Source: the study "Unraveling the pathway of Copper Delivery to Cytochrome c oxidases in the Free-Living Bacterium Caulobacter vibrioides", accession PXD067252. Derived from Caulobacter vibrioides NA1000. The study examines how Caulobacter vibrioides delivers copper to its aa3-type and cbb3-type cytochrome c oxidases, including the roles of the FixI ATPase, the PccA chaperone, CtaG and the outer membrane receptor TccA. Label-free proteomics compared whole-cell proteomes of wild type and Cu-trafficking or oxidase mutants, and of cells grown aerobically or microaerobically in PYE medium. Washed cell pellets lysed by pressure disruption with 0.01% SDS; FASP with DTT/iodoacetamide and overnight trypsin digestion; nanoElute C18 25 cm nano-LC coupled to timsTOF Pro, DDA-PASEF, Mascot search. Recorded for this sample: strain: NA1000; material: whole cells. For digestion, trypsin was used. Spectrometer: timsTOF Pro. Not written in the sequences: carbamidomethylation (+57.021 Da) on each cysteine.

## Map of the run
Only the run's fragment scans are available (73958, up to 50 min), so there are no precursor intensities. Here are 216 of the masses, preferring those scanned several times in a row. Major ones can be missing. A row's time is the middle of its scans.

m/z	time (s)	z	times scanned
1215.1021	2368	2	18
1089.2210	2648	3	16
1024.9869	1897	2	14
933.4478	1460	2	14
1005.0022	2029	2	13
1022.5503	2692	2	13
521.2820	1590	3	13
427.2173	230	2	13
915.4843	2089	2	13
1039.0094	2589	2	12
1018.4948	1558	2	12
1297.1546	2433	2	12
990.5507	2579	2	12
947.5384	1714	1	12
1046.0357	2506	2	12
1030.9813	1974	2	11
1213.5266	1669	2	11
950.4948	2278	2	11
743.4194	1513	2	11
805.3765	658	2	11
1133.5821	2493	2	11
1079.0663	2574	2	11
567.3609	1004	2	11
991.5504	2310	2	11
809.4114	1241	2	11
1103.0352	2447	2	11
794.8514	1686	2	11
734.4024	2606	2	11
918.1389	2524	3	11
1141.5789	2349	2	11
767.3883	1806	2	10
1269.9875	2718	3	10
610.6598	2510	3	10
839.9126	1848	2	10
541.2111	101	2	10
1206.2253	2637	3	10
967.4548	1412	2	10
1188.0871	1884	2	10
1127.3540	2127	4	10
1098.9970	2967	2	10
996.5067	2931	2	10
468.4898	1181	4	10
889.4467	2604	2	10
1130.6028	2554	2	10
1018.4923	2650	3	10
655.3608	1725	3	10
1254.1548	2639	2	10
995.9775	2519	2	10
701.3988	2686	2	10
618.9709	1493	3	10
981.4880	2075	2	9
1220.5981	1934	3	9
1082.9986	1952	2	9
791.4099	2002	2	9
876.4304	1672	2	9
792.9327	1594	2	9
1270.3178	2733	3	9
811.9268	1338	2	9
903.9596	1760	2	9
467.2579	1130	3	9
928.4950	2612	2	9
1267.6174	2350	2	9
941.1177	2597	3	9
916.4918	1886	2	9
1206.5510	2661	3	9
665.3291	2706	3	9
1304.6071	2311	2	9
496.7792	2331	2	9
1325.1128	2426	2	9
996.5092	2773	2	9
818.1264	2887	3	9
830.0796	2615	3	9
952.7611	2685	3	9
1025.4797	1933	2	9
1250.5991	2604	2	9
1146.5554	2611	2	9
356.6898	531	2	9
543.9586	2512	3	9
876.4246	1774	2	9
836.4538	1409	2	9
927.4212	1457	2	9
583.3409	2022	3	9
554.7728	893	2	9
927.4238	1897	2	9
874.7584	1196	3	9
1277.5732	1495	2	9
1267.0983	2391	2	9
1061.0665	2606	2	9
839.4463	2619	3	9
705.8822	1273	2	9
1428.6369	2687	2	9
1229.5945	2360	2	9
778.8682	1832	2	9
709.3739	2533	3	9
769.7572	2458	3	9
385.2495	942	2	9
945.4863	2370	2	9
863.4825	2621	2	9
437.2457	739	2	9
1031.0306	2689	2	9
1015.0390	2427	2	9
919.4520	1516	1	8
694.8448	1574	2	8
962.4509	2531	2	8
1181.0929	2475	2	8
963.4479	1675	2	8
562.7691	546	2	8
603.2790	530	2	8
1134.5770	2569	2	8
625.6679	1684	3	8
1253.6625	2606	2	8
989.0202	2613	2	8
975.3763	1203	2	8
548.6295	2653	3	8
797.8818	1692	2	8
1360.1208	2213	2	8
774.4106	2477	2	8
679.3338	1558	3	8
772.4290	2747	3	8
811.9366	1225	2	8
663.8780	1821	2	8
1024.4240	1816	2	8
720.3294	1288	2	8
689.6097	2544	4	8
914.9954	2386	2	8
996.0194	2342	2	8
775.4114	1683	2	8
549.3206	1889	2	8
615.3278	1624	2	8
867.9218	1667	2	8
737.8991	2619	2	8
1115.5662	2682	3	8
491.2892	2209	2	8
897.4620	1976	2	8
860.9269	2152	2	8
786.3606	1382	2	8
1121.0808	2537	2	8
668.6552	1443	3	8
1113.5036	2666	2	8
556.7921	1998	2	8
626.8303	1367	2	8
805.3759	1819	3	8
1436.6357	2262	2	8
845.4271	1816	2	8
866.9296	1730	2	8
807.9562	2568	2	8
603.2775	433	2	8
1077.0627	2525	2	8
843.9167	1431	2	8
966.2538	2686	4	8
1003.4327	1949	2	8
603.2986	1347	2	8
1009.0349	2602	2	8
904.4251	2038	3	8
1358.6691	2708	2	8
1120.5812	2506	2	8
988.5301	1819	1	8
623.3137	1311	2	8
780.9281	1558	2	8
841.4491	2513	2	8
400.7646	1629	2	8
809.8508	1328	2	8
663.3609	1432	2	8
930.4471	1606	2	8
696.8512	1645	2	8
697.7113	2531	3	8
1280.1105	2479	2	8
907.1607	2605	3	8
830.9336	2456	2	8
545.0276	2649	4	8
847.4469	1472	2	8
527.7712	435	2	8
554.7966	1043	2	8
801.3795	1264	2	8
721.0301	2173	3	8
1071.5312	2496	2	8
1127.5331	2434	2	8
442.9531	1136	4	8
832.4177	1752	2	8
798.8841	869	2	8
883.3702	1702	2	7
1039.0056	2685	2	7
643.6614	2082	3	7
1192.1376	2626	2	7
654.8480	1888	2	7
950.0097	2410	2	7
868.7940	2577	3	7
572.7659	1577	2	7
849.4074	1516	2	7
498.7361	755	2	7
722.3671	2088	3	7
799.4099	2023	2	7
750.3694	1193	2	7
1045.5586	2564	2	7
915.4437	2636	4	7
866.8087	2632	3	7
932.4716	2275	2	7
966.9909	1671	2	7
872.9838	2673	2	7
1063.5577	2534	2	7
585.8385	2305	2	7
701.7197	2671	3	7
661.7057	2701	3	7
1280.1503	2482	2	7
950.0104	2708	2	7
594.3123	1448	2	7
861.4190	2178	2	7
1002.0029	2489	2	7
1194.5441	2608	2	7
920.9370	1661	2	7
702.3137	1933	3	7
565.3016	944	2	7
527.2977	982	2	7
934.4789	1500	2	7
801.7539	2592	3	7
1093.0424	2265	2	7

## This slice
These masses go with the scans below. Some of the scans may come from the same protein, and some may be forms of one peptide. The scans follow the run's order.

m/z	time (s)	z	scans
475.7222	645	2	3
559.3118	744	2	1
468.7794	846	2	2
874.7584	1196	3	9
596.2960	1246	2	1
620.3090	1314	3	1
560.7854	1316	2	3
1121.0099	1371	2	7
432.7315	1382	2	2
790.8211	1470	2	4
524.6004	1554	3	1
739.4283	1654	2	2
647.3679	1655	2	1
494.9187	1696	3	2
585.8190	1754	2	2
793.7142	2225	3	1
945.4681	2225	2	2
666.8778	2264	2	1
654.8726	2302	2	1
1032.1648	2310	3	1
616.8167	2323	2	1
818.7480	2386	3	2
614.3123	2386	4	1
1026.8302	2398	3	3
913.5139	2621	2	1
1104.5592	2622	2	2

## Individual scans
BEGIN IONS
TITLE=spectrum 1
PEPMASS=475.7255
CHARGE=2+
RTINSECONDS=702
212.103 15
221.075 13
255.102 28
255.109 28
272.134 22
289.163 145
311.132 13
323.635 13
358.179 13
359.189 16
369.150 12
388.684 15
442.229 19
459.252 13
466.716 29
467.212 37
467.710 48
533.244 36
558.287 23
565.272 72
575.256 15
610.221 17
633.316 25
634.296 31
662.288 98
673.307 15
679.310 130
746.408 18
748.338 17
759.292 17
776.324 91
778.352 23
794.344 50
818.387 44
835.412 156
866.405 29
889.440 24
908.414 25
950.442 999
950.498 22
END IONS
Leading candidate: DRNFENR 99%
Source protein: DUF4167 domain-containing protein (CCNA_00920, A0A0H3C6N5)
Ion assignments:
950.442: precursor
835.412: y6
289.163: y2
679.310: y5
662.288: b5
776.324: b6
565.272: y4
818.387: y6-NH3
467.212: precursor-NH3++
533.244: b4
634.296: a5
466.716: precursor-H2O++
255.109: b2-NH3
272.134: b2
748.338: a6
759.292: b6-NH3
358.179: a3
369.150: b3-NH3

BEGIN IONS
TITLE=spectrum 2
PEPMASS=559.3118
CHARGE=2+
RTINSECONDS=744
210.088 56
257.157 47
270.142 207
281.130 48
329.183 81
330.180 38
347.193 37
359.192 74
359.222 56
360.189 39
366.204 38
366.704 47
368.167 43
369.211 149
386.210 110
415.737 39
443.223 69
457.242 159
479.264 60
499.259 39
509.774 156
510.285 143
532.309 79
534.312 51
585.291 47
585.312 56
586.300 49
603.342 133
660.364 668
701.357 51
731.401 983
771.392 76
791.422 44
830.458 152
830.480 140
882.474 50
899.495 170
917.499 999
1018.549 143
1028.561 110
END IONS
Leading candidate: VTSVAGAGKEAK 99%
Source protein: Large ribosomal subunit protein bL21 (rplU, Q9ABB2)
Ion assignments:
917.499: y10
731.401: y8
660.364: y7
270.142: b3-H2O
899.495: y10-H2O
509.774: y11++
369.211: b4-H2O
1018.549: y11
603.342: y6
329.183: y3-H2O
532.309: y5
359.192: internal-TSVA
415.737: y9++
366.204: y8++
347.193: y3

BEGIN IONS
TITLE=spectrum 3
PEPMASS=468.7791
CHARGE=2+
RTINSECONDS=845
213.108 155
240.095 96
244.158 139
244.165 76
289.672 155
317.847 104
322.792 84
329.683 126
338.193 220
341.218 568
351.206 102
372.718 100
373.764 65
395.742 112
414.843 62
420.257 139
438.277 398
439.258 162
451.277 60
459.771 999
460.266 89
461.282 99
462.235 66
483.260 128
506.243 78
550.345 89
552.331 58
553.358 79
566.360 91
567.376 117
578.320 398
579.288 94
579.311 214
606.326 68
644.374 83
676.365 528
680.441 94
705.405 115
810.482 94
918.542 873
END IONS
Leading candidate: QELKPPPK 98%
Source protein: Glutathionylspermidine synthase family (CCNA_02446, A0A0H3CAN6)
Ion assignments:
459.771: precursor-H2O++
341.218: y3
676.365: b6-NH3
438.277: y4
578.320: b5-H2O
338.193: b6-H2O++
579.311: b5-NH3
289.672: b5-H2O++
420.257: y4-H2O
395.742: y7-H2O++
240.095: b2-H2O
566.360: y5
460.266: precursor-NH3++
244.165: y2

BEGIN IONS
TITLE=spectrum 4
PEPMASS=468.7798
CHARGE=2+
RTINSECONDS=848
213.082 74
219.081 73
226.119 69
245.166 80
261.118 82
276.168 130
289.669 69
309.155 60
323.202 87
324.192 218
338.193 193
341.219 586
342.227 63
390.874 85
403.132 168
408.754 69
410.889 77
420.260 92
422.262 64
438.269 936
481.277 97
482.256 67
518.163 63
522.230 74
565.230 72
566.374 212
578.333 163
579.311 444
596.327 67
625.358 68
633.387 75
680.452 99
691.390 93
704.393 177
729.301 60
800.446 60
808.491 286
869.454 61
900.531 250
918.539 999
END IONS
Same precursor as scan 3 and at about the same time. Shared peaks include scan 3's y3, y4 and y5.
Leading candidate: QELKPPPK 99%
Source protein: Glutathionylspermidine synthase family (CCNA_02446, A0A0H3CAN6)
Ion assignments:
438.269: y4
341.219: y3
579.311: b5-NH3
808.491: y7
324.192: y3-NH3
566.374: y5
338.193: b6-H2O++
578.333: b5-H2O
481.277: b4-H2O
420.260: y4-H2O
289.669: b5-H2O++
482.256: b4-NH3

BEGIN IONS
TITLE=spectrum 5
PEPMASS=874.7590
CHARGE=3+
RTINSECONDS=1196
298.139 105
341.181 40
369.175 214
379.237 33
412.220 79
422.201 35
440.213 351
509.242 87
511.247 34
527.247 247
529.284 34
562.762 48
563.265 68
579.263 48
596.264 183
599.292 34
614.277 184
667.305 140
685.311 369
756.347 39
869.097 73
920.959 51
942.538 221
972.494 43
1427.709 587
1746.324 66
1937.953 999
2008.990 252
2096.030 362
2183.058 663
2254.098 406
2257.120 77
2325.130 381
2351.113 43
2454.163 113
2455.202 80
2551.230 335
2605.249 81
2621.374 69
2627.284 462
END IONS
Leading candidate: APEAASSAPAAEAAPASDDGEEVKKPR 99%
Source protein: DUF4167 domain-containing protein (CCNA_00920, A0A0H3C6N5)
Ion assignments:
1937.953: y19
2183.058: y22
1427.709: y13
2254.098: y23
2325.130: y24
685.311: b8
2096.030: y21
440.213: b5
2551.230: y26
2008.990: y20
527.247: b6
942.538: y8
369.175: b4
614.277: b7
596.264: b7-H2O
667.305: b8-H2O
2454.163: y25
298.139: b3
509.242: b6-H2O
412.220: a5
920.959: y18++
2351.113: b25
341.181: a4
422.201: b5-H2O
511.247: internal-PAAEAA
529.284: y9++

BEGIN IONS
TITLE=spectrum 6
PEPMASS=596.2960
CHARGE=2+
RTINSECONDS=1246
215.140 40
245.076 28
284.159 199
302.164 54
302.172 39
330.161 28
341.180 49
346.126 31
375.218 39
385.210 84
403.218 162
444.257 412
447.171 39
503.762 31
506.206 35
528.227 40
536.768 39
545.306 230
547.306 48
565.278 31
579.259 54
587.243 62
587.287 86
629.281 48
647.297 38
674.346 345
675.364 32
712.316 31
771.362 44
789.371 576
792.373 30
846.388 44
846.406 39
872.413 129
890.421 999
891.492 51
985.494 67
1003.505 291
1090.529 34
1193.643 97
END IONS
Leading candidate: TSITDETPTAR 99%
Source protein: Transcriptional regulator TipR (tipR, A0A0H3C6G9)
Ion assignments:
890.421: y8
789.371: y7
444.257: y4
674.346: y6
1003.505: y9
545.306: y5
284.159: b3-H2O
403.218: b4
872.413: y8-H2O
587.287: precursor-H2O++
385.210: b4-H2O
985.494: y9-H2O
629.281: b6-H2O
771.362: y7-H2O
215.140: internal-IT
447.171: internal-TDET
302.172: b3
536.768: y10-H2O++
647.297: b6
1090.529: y10
346.126: internal-TDE
245.076: internal-DE

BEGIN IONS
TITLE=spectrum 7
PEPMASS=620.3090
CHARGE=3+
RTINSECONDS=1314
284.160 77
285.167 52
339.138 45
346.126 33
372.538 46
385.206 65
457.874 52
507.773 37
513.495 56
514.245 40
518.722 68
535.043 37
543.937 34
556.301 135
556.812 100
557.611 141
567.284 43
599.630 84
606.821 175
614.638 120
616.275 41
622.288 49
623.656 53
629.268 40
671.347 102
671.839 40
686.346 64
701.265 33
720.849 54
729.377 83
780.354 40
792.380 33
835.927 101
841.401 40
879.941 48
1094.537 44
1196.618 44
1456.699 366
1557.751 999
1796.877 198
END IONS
Leading candidate: TSITDETPTARPSPETR 99%
Source protein: Transcriptional regulator TipR (tipR, A0A0H3C6G9)
Ion assignments:
1557.751: y14
1456.699: y13
606.821: y11++
556.301: y10++
614.638: precursor-NH3+++
671.347: y12++
835.927: y15++
284.160: b3-H2O
385.206: b4-H2O
686.346: y6
1094.537: y10-NH3
629.268: b6-H2O
507.773: y9++
346.126: internal-TDE
792.380: b15++

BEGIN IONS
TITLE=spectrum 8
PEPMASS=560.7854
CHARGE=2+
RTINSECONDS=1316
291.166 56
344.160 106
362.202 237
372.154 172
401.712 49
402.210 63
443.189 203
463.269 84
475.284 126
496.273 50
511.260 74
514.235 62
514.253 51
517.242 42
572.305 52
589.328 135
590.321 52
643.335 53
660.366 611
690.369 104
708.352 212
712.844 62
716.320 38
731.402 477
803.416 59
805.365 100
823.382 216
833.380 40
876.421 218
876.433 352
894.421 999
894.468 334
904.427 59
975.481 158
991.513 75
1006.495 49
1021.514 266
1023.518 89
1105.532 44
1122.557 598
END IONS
Leading candidate: EPYAANIAGSK 99%
Source protein: Glutathionylspermidine synthase family (CCNA_02446, A0A0H3CAN6)
Ion assignments:
660.366: y7
731.402: y8
894.468: y9
362.202: y4
443.189: b4-H2O
372.154: b3-H2O
589.328: y6
475.284: y5
991.513: y10
291.166: y3
643.335: y7-NH3
572.305: y6-NH3
517.242: internal-PYAAN
Further peaks fit a co-eluting peptide: VKADFDEVAK (2+, m/z 561.30): y6 708.352, b7 805.365, y7 823.382, y8 894.421, b9 975.481

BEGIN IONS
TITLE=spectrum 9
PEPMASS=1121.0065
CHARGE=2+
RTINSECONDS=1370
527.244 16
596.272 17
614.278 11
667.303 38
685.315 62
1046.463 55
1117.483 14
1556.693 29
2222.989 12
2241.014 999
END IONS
Compared with scan 5, this peptide measures about 381.26 Da lighter. Shared peaks include scan 5's b6, b7 and b8. Moved by the same mass: that scan's y13 to 1046.463 (y10 here), y19 to 1556.693 (y16 here).
Leading candidate: APEAASSAPAAEAAPASDDGEEVK 60%
Source protein: DUF4167 domain-containing protein (CCNA_00920, A0A0H3C6N5), if the peptide is right
Ion assignments:
2241.014: precursor
685.315: b8
1046.463: y10
667.303: b8-H2O
1556.693: y16
596.272: b7-H2O
527.244: b6
1117.483: y11
614.278: b7

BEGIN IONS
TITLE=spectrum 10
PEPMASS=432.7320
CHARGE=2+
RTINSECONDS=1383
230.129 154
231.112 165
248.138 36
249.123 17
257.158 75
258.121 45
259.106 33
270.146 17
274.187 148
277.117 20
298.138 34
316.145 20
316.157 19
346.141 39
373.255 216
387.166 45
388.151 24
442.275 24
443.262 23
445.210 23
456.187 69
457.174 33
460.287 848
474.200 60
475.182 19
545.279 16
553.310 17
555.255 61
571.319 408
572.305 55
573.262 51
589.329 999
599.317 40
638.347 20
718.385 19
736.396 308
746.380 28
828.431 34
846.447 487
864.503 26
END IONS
Leading candidate: QFESVVR 99%
Source protein: Large ribosomal subunit protein bL21 (rplU, Q9ABB2)
Ion assignments:
589.329: y5
460.287: y4
571.319: y5-H2O
736.396: y6
373.255: y3
274.187: y2
257.158: y2-NH3
474.200: b4-H2O
572.305: y5-NH3
573.262: b5-H2O
258.121: b2-H2O
387.166: b3-H2O
248.138: a2
259.106: b2-NH3
388.151: b3-NH3
442.275: y4-H2O
443.262: y4-NH3
277.117: internal-FE
718.385: y6-H2O
475.182: b4-NH3
249.123: internal-FE-CO

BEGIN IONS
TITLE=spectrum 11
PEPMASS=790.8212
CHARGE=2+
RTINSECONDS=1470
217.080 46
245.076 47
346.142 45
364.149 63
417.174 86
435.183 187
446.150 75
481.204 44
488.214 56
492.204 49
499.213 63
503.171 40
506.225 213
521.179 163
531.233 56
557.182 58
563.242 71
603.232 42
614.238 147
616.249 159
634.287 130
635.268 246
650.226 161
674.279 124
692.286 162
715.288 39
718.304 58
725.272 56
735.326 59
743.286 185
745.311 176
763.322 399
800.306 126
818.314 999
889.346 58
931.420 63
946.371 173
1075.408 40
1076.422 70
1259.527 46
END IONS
Leading candidate: SFEAAEGAPAEGGSDEG 99%
Source protein: DUF4167 domain-containing protein (CCNA_00920, A0A0H3C6N5)
Ion assignments:
818.314: y9
763.322: b8
635.268: b6
506.225: b5
435.183: b4
745.311: b8-H2O
946.371: y11
521.179: y6
692.286: b7
650.226: y7
800.306: y9-H2O
674.279: b7-H2O
417.174: b4-H2O
446.150: y5-H2O
364.149: b3
499.213: internal-PAEGGS
931.420: b10
735.326: a8
889.346: y10
488.214: b5-H2O
245.076: internal-DE
217.080: internal-DE-CO
346.142: b3-H2O
503.171: y6-H2O
1075.408: y12

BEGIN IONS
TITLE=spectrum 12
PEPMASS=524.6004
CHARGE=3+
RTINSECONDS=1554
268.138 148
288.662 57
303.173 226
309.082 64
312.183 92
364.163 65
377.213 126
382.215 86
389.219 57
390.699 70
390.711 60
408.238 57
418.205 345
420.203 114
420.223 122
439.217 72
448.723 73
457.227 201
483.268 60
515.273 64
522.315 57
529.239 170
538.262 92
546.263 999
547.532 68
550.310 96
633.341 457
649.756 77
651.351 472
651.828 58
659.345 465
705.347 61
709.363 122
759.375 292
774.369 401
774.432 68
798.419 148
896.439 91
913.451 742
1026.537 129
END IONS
Leading candidate: GPARPATFDIQDGAR 99%
Source protein: LytT-family transcriptional regulator (CCNA_01682, A0A0H3C8N8)
Ion assignments:
546.263: y5
913.451: b9
651.351: b7
659.345: y6
633.341: b7-H2O
774.369: y7
418.205: y4
303.173: y3
457.227: b9++
529.239: y5-NH3
798.419: b8
1026.537: b10
709.363: y13++
550.310: b6
538.262: y10-H2O++
896.439: b9-NH3
382.215: b4
448.723: b9-NH3++
390.711: b8-H2O++
522.315: a6

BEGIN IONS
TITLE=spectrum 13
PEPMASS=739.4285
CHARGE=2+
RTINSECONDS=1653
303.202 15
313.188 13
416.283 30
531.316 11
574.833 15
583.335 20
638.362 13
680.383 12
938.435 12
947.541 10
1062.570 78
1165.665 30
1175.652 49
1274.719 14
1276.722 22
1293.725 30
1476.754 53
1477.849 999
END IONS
Leading candidate: AIQPNRPVADIVGK 99%
Source protein: DUF4167 domain-containing protein (CCNA_00920, A0A0H3C6N5)
Ion assignments:
1477.849: precursor
1062.570: b10
1175.652: b11
1293.725: y12
1165.665: y11
416.283: y4
583.335: y11++
303.202: y3
1274.719: b12
638.362: y12-H2O++
313.188: b3
680.383: b6
531.316: y5
947.541: b9

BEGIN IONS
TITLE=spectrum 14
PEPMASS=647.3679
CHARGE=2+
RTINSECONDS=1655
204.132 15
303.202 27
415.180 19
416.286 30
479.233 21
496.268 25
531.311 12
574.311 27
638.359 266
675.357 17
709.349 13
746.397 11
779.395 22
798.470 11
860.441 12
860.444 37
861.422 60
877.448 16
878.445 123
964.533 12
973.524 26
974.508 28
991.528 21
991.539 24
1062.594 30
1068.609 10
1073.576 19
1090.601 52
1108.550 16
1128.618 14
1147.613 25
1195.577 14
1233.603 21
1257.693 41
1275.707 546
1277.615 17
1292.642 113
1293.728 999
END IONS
Relative to scan 13, the neutral mass is about 184.12 Da lighter. Recurring here: scan 13's y3, y4 and y5. Moved by the same mass: scan 13's b6 to 496.268 (b4 here), b10 to 878.445 (b8 here), b11 to 991.528 (b9 here), b12 to 1090.601 (b10 here).
Leading candidate: QPNRPVADIVGK 99%
Source protein: DUF4167 domain-containing protein (CCNA_00920, A0A0H3C6N5)
Ion assignments:
1293.728: precursor
638.359: precursor-H2O++
878.445: b8
861.422: b8-NH3
1090.601: b10
416.286: y4
974.508: b9-NH3
574.311: b11++
303.202: y3
973.524: b9-H2O
496.268: b4
1147.613: b11
479.233: b4-NH3
991.528: b9
1073.576: b10-NH3
675.357: b6-NH3
204.132: y2
531.311: y5
860.441: b8-H2O
798.470: y8
746.397: b7-NH3
1068.609: y10

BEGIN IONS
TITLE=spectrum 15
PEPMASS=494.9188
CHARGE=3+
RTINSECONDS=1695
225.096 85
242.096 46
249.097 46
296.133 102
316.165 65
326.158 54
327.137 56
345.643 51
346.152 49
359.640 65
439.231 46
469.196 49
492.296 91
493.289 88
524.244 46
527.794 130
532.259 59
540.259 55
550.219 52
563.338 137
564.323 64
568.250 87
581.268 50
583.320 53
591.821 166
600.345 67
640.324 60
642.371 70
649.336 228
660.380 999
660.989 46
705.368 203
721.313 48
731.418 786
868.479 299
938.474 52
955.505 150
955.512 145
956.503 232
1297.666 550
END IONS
Leading candidate: GQDGAVSHAPAFLGR 99%
Source protein: DUF4167 domain-containing protein (CCNA_00920, A0A0H3C6N5)
Ion assignments:
660.380: y6
731.418: y7
1297.666: y13
868.479: y8
649.336: y13++
591.821: y12++
955.512: y9
527.794: y10++
492.296: y4
225.096: internal-SH
316.165: internal-PAF
640.324: y13-H2O++

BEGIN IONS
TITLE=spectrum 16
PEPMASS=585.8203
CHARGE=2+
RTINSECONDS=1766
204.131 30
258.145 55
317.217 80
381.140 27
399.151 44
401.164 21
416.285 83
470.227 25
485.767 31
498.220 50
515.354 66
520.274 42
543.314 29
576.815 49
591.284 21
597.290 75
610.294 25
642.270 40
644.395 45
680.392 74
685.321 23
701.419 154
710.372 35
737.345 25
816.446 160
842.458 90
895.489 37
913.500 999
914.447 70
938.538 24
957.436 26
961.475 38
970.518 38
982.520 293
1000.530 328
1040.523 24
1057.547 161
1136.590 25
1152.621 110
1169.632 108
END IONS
Leading candidate: LGSPDGEVVLGK 99%
Source protein: Lipoprotein (CCNA_01373, A0A0H3C750)
Ion assignments:
913.500: y9
1000.530: y10
982.520: y10-H2O
1057.547: y11
816.446: y8
701.419: y7
416.285: y4
317.217: y3
597.290: internal-PDGEVV
515.354: y5
258.145: b3
498.220: internal-PDGEV
576.815: precursor-H2O++
644.395: y6
399.151: internal-PDGE
520.274: y11-H2O++
895.489: y9-H2O
204.131: y2
470.227: b5
737.345: b8-H2O
1040.523: y11-NH3
401.164: internal-DGEV

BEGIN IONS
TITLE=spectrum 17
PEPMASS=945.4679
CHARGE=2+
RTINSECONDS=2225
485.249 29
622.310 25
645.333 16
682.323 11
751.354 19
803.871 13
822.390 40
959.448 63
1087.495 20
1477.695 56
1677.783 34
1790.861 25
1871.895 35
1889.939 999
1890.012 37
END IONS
Leading candidate: VLAENYLQHAEHYFR 99%
Source protein: DUF4167 domain-containing protein (CCNA_00920, A0A0H3C6N5)
Ion assignments:
1889.939: precursor
959.448: y7
1477.695: y11
822.390: y6
1677.783: y13
485.249: y3
1790.861: y14
622.310: y4
1087.495: y8
751.354: y5
803.871: y12++
682.323: y10++

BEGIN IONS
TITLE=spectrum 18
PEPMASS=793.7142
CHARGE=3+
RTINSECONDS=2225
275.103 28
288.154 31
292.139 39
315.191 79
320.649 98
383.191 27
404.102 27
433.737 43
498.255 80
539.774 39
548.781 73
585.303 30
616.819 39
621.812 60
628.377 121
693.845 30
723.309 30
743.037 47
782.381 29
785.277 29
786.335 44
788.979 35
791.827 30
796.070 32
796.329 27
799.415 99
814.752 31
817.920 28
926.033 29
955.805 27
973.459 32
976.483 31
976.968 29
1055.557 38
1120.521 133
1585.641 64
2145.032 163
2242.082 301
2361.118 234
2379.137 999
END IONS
Leading candidate: HPGHPNLLETYFDDDPKVER 99%
Source protein: Glutathionylspermidine synthase family (CCNA_02446, A0A0H3CAN6)
Ion assignments:
2379.137: precursor
2242.082: y19
2145.032: y18
1120.521: y9
628.377: y5
320.649: b6++
498.255: b9++
548.781: b10++
433.737: b8++
292.139: b3
539.774: b10-H2O++
973.459: y8

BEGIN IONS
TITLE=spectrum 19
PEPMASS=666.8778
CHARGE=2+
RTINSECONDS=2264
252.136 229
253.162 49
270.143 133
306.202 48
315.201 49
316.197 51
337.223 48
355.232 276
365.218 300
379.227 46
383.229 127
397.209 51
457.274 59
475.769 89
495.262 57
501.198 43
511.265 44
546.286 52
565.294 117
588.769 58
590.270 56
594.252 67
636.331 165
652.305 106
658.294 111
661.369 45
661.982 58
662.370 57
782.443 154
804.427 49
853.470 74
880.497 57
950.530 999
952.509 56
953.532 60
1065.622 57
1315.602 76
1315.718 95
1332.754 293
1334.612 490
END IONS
Leading candidate: PATIPAPVEAAPAK 90%
Source protein: Large ribosomal subunit protein bL21 (rplU, Q9ABB2)
Ion assignments:
950.530: y10
365.218: b4-H2O
1332.754: precursor
355.232: a4
252.136: b3-H2O
782.443: y8
270.143: b3
383.229: b4
565.294: internal-PAPVEA
475.769: y10++
853.470: y9
457.274: y5
397.209: internal-APVE
315.201: y3

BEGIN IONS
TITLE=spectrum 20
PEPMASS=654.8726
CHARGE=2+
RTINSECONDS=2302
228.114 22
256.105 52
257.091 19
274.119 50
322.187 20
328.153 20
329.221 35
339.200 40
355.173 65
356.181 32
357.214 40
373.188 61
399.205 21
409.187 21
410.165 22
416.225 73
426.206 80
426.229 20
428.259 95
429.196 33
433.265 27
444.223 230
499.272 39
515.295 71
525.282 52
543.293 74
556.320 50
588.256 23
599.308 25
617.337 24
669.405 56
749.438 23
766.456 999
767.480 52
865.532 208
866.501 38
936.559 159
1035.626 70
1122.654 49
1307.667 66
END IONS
Leading candidate: WSVAVPIQPGVR 99%
Source protein: Lipoprotein (CCNA_01373, A0A0H3C750)
Ion assignments:
766.456: y7
444.223: b4
865.532: y8
936.559: y9
428.259: y4
426.206: b4-H2O
543.293: b5
515.295: a5
1035.626: y10
355.173: b3-H2O
373.188: b3
669.405: y6
256.105: b2-H2O
525.282: b5-H2O
556.320: y5
274.119: b2
1122.654: y11
339.200: internal-PIQ
357.214: internal-SVAV
433.265: y8++
749.438: y7-NH3

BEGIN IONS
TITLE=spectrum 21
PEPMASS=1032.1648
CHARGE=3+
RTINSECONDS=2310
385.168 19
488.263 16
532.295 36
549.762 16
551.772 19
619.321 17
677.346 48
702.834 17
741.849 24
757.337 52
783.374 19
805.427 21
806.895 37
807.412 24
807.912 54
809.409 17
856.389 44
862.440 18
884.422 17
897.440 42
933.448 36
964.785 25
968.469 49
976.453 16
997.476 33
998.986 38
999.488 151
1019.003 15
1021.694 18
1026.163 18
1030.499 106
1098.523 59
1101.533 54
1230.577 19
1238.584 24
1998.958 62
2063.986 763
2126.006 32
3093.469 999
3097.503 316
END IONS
Leading candidate: GERDPMAVIEPEASPLTAEAPAGEGSPM[Oxidation]LR 90%
Source protein: DUF4167 domain-containing protein (CCNA_00920, A0A0H3C6N5)
Ion assignments:
1030.499: y10
1098.523: b10
1101.533: y11
757.337: b7
856.389: b8
897.440: b17++
998.986: y20++
806.895: y16++
532.295: y4
933.448: y9
997.476: b19++
2126.006: y21
1238.584: b25++
741.849: b14++
385.168: internal-PEAS
1230.577: y12
1026.163: precursor-H2O+++
619.321: y5
549.762: b10++

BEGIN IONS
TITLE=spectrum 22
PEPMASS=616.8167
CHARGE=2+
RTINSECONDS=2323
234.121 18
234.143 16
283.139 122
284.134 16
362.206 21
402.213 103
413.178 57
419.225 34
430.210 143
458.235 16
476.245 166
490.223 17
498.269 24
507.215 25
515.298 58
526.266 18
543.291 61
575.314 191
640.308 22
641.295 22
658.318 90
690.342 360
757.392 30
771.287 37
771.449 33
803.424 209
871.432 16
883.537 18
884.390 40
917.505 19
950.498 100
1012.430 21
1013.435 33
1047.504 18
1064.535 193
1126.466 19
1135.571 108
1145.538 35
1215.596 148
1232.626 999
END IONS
Leading candidate: FRDRDDRPR 85%
Source protein: DUF4167 domain-containing protein (CCNA_00920, A0A0H3C6N5)
Ion assignments:
1232.626: precursor
690.342: b5
575.314: b4
658.318: y5
543.291: y4
640.308: y5-H2O
641.295: y5-NH3
526.266: y4-NH3

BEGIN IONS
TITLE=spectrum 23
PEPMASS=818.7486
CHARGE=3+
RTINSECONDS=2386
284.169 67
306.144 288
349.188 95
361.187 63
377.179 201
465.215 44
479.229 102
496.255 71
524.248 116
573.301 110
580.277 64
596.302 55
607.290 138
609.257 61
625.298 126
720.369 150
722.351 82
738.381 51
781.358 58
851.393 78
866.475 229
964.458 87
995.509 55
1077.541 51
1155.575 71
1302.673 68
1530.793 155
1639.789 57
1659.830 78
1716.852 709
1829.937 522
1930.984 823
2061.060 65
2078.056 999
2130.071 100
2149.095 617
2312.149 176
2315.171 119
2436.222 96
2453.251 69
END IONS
Leading candidate: AAYAFTLGEVEGHLEPATEALHK 99%
Source protein: Glutathionylspermidine synthase family (CCNA_02446, A0A0H3CAN6)
Ion assignments:
2078.056: y19
1930.984: y18
1716.852: y16
2149.095: y20
1829.937: y17
306.144: b3
866.475: y8
377.179: b4
2312.149: y21
1530.793: y14
720.369: b7-H2O
607.290: b6-H2O
625.298: b6
524.248: b5
349.188: a4
1659.830: y15
496.255: a5
1302.673: y12
284.169: y2
995.509: y9
738.381: b7

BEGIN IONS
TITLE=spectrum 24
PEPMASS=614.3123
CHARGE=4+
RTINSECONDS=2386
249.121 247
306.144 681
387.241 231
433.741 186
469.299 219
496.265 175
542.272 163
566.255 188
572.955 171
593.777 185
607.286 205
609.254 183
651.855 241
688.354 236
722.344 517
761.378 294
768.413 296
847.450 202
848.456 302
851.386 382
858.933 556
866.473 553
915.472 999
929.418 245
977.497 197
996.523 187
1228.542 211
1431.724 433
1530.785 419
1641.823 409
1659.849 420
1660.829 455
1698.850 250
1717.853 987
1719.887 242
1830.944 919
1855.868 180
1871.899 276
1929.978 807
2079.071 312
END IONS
Same neutral mass as scan 23, at another charge and at about the same time. Recurring here: that scan's b3, y8, y14 and y15.
Leading candidate: AAYAFTLGEVEGHLEPATEALHK 90%
Source protein: Glutathionylspermidine synthase family (CCNA_02446, A0A0H3CAN6)
Ion assignments:
915.472: y17++
306.144: b3
858.933: y16++
866.473: y8
1431.724: y13
1659.849: y15
1530.785: y14
1641.823: y15-H2O
848.456: y8-H2O
1698.850: y16-H2O
249.121: internal-FT
607.286: b6-H2O
977.497: y9-H2O
433.741: y8++
572.955: y16+++

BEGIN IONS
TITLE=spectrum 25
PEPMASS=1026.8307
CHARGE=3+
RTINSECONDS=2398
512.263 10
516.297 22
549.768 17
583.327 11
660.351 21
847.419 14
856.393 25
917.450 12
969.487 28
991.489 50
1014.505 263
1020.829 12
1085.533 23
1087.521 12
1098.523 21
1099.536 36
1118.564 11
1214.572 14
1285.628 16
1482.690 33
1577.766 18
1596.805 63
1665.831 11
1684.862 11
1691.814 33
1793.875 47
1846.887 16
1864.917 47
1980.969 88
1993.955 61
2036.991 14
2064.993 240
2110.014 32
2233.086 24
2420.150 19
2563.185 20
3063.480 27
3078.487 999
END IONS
Relative to scan 21, the neutral mass is about 16.00 Da lighter. Recurring here: that scan's b8, b10 and b10++. Moved by the same mass: that scan's y4 to 516.297, y9 to 917.450, y10 to 1014.505, y11 to 1085.533, y12 to 1214.572.
Leading candidate: GERDPMAVIEPEASPLTAEAPAGEGSPMLR 90%
Source protein: DUF4167 domain-containing protein (CCNA_00920, A0A0H3C6N5)
Ion assignments:
3078.487: precursor
1014.505: y10
2064.993: b20
1980.969: y20
1596.805: y16
1993.955: b19
1793.875: b17
1864.917: b18
1482.690: b14
2110.014: y21
969.487: b9
856.393: b8
2233.086: b22
1085.533: y11
516.297: y4
1098.523: b10
660.351: y6
2563.185: b26
549.768: b10++
1285.628: y13
1846.887: b18-H2O
2036.991: a20
1214.572: y12
917.450: y9
1020.829: precursor-H2O+++
1665.831: y17-H2O

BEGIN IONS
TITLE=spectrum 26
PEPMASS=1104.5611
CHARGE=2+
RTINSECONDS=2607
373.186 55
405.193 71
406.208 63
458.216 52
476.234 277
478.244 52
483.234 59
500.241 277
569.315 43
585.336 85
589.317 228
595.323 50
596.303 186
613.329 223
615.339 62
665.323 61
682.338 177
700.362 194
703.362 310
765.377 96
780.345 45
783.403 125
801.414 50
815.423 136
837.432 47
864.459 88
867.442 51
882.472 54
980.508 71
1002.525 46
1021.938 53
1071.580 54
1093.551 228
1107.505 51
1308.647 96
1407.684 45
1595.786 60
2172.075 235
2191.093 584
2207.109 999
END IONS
Leading candidate: no peptide assigned

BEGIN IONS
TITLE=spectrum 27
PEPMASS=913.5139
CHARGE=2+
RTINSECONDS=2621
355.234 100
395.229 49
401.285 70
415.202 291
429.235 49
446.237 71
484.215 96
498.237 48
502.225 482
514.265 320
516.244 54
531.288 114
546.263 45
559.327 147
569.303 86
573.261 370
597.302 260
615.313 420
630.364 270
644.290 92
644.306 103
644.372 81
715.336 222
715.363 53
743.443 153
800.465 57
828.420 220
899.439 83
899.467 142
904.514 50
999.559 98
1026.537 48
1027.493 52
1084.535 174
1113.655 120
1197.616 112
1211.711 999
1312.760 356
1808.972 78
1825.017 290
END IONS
Leading candidate: IDWVTPGGGVQTTLLIR 90%
Source protein: Lipoprotein (CCNA_01373, A0A0H3C750)
Ion assignments:
1211.711: y12
615.313: b5
1312.760: y13
514.265: b4
415.202: b3
597.302: b5-H2O
401.285: y3
904.514: precursor-H2O++
Further peaks fit a co-eluting peptide: VAFQLALGQALAAAPDDR (2+, m/z 913.99): b4 446.237, y4 502.225, b5 559.327, y5 573.261, b6 630.364, y7 715.336, b7 743.443, b8 800.465, y8 828.420, b10 999.559, y11 1084.535, y12 1197.616

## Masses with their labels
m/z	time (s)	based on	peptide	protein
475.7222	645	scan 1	DRNFENR	DUF4167 domain-containing protein (A0A0H3C6N5)
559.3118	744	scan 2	VTSVAGAGKEAK	rplU
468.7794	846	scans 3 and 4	QELKPPPK	Glutathionylspermidine synthase family (A0A0H3CAN6)
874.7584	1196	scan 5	APEAASSAPAAEAAPASDDGEEVKKPR	DUF4167 domain-containing protein (A0A0H3C6N5)
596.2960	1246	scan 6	TSITDETPTAR	tipR
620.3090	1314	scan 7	TSITDETPTARPSPETR	tipR
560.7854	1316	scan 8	EPYAANIAGSK	Glutathionylspermidine synthase family (A0A0H3CAN6)
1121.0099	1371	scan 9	APEAASSAPAAEAAPASDDGEEVK (uncertain)	DUF4167 domain-containing protein (A0A0H3C6N5), if the peptide is right
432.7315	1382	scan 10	QFESVVR	rplU
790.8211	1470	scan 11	SFEAAEGAPAEGGSDEG	DUF4167 domain-containing protein (A0A0H3C6N5)
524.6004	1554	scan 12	GPARPATFDIQDGAR	LytT-family transcriptional regulator (A0A0H3C8N8)
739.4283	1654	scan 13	AIQPNRPVADIVGK	DUF4167 domain-containing protein (A0A0H3C6N5)
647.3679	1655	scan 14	QPNRPVADIVGK	DUF4167 domain-containing protein (A0A0H3C6N5)
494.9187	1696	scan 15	GQDGAVSHAPAFLGR	DUF4167 domain-containing protein (A0A0H3C6N5)
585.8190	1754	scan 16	LGSPDGEVVLGK	Lipoprotein (A0A0H3C750)
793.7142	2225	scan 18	HPGHPNLLETYFDDDPKVER	Glutathionylspermidine synthase family (A0A0H3CAN6)
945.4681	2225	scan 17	VLAENYLQHAEHYFR	DUF4167 domain-containing protein (A0A0H3C6N5)
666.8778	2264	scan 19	PATIPAPVEAAPAK	rplU
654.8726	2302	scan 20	WSVAVPIQPGVR	Lipoprotein (A0A0H3C750)
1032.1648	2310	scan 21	GERDPMAVIEPEASPLTAEAPAGEGSPM[Oxidation]LR	DUF4167 domain-containing protein (A0A0H3C6N5)
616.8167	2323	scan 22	FRDRDDRPR	DUF4167 domain-containing protein (A0A0H3C6N5)
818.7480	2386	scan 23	AAYAFTLGEVEGHLEPATEALHK	Glutathionylspermidine synthase family (A0A0H3CAN6)
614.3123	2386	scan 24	AAYAFTLGEVEGHLEPATEALHK	Glutathionylspermidine synthase family (A0A0H3CAN6)
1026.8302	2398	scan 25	GERDPMAVIEPEASPLTAEAPAGEGSPMLR	DUF4167 domain-containing protein (A0A0H3C6N5)
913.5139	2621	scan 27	IDWVTPGGGVQTTLLIR	Lipoprotein (A0A0H3C750)
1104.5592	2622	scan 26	unknown	-

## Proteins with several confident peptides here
- Scans 1, 5, 11, 13, 14, 15, 17, 21, 22 and 25: 9 peptides of DUF4167 domain-containing protein (CCNA_00920, A0A0H3C6N5). These scans cover residues 67-81, 85-98, 153-159, 221-229, 272-316, 321-347 and 354-370 of its 370 residues. Scan 9 may belong here too.
- Scans 2, 10 and 19: 3 peptides of Large ribosomal subunit protein bL21 (rplU, Q9ABB2). These scans cover residues 91-109 and 135-148 of its 171 residues.
- Scans 3, 4, 8, 18, 23 and 24: 4 peptides of Glutathionylspermidine synthase family (CCNA_02446, A0A0H3CAN6). These scans cover residues 36-58, 241-251, 276-295 and 337-344 of its 387 residues.
- Scans 6 and 7: 2 peptides of Transcriptional regulator TipR (tipR, A0A0H3C6G9). These scans cover residues 5-21 of its 204 residues.
- Scans 16, 20 and 27: 3 peptides of Lipoprotein (CCNA_01373, A0A0H3C750). These scans cover residues 76-87, 94-105 and 248-264 of its 268 residues.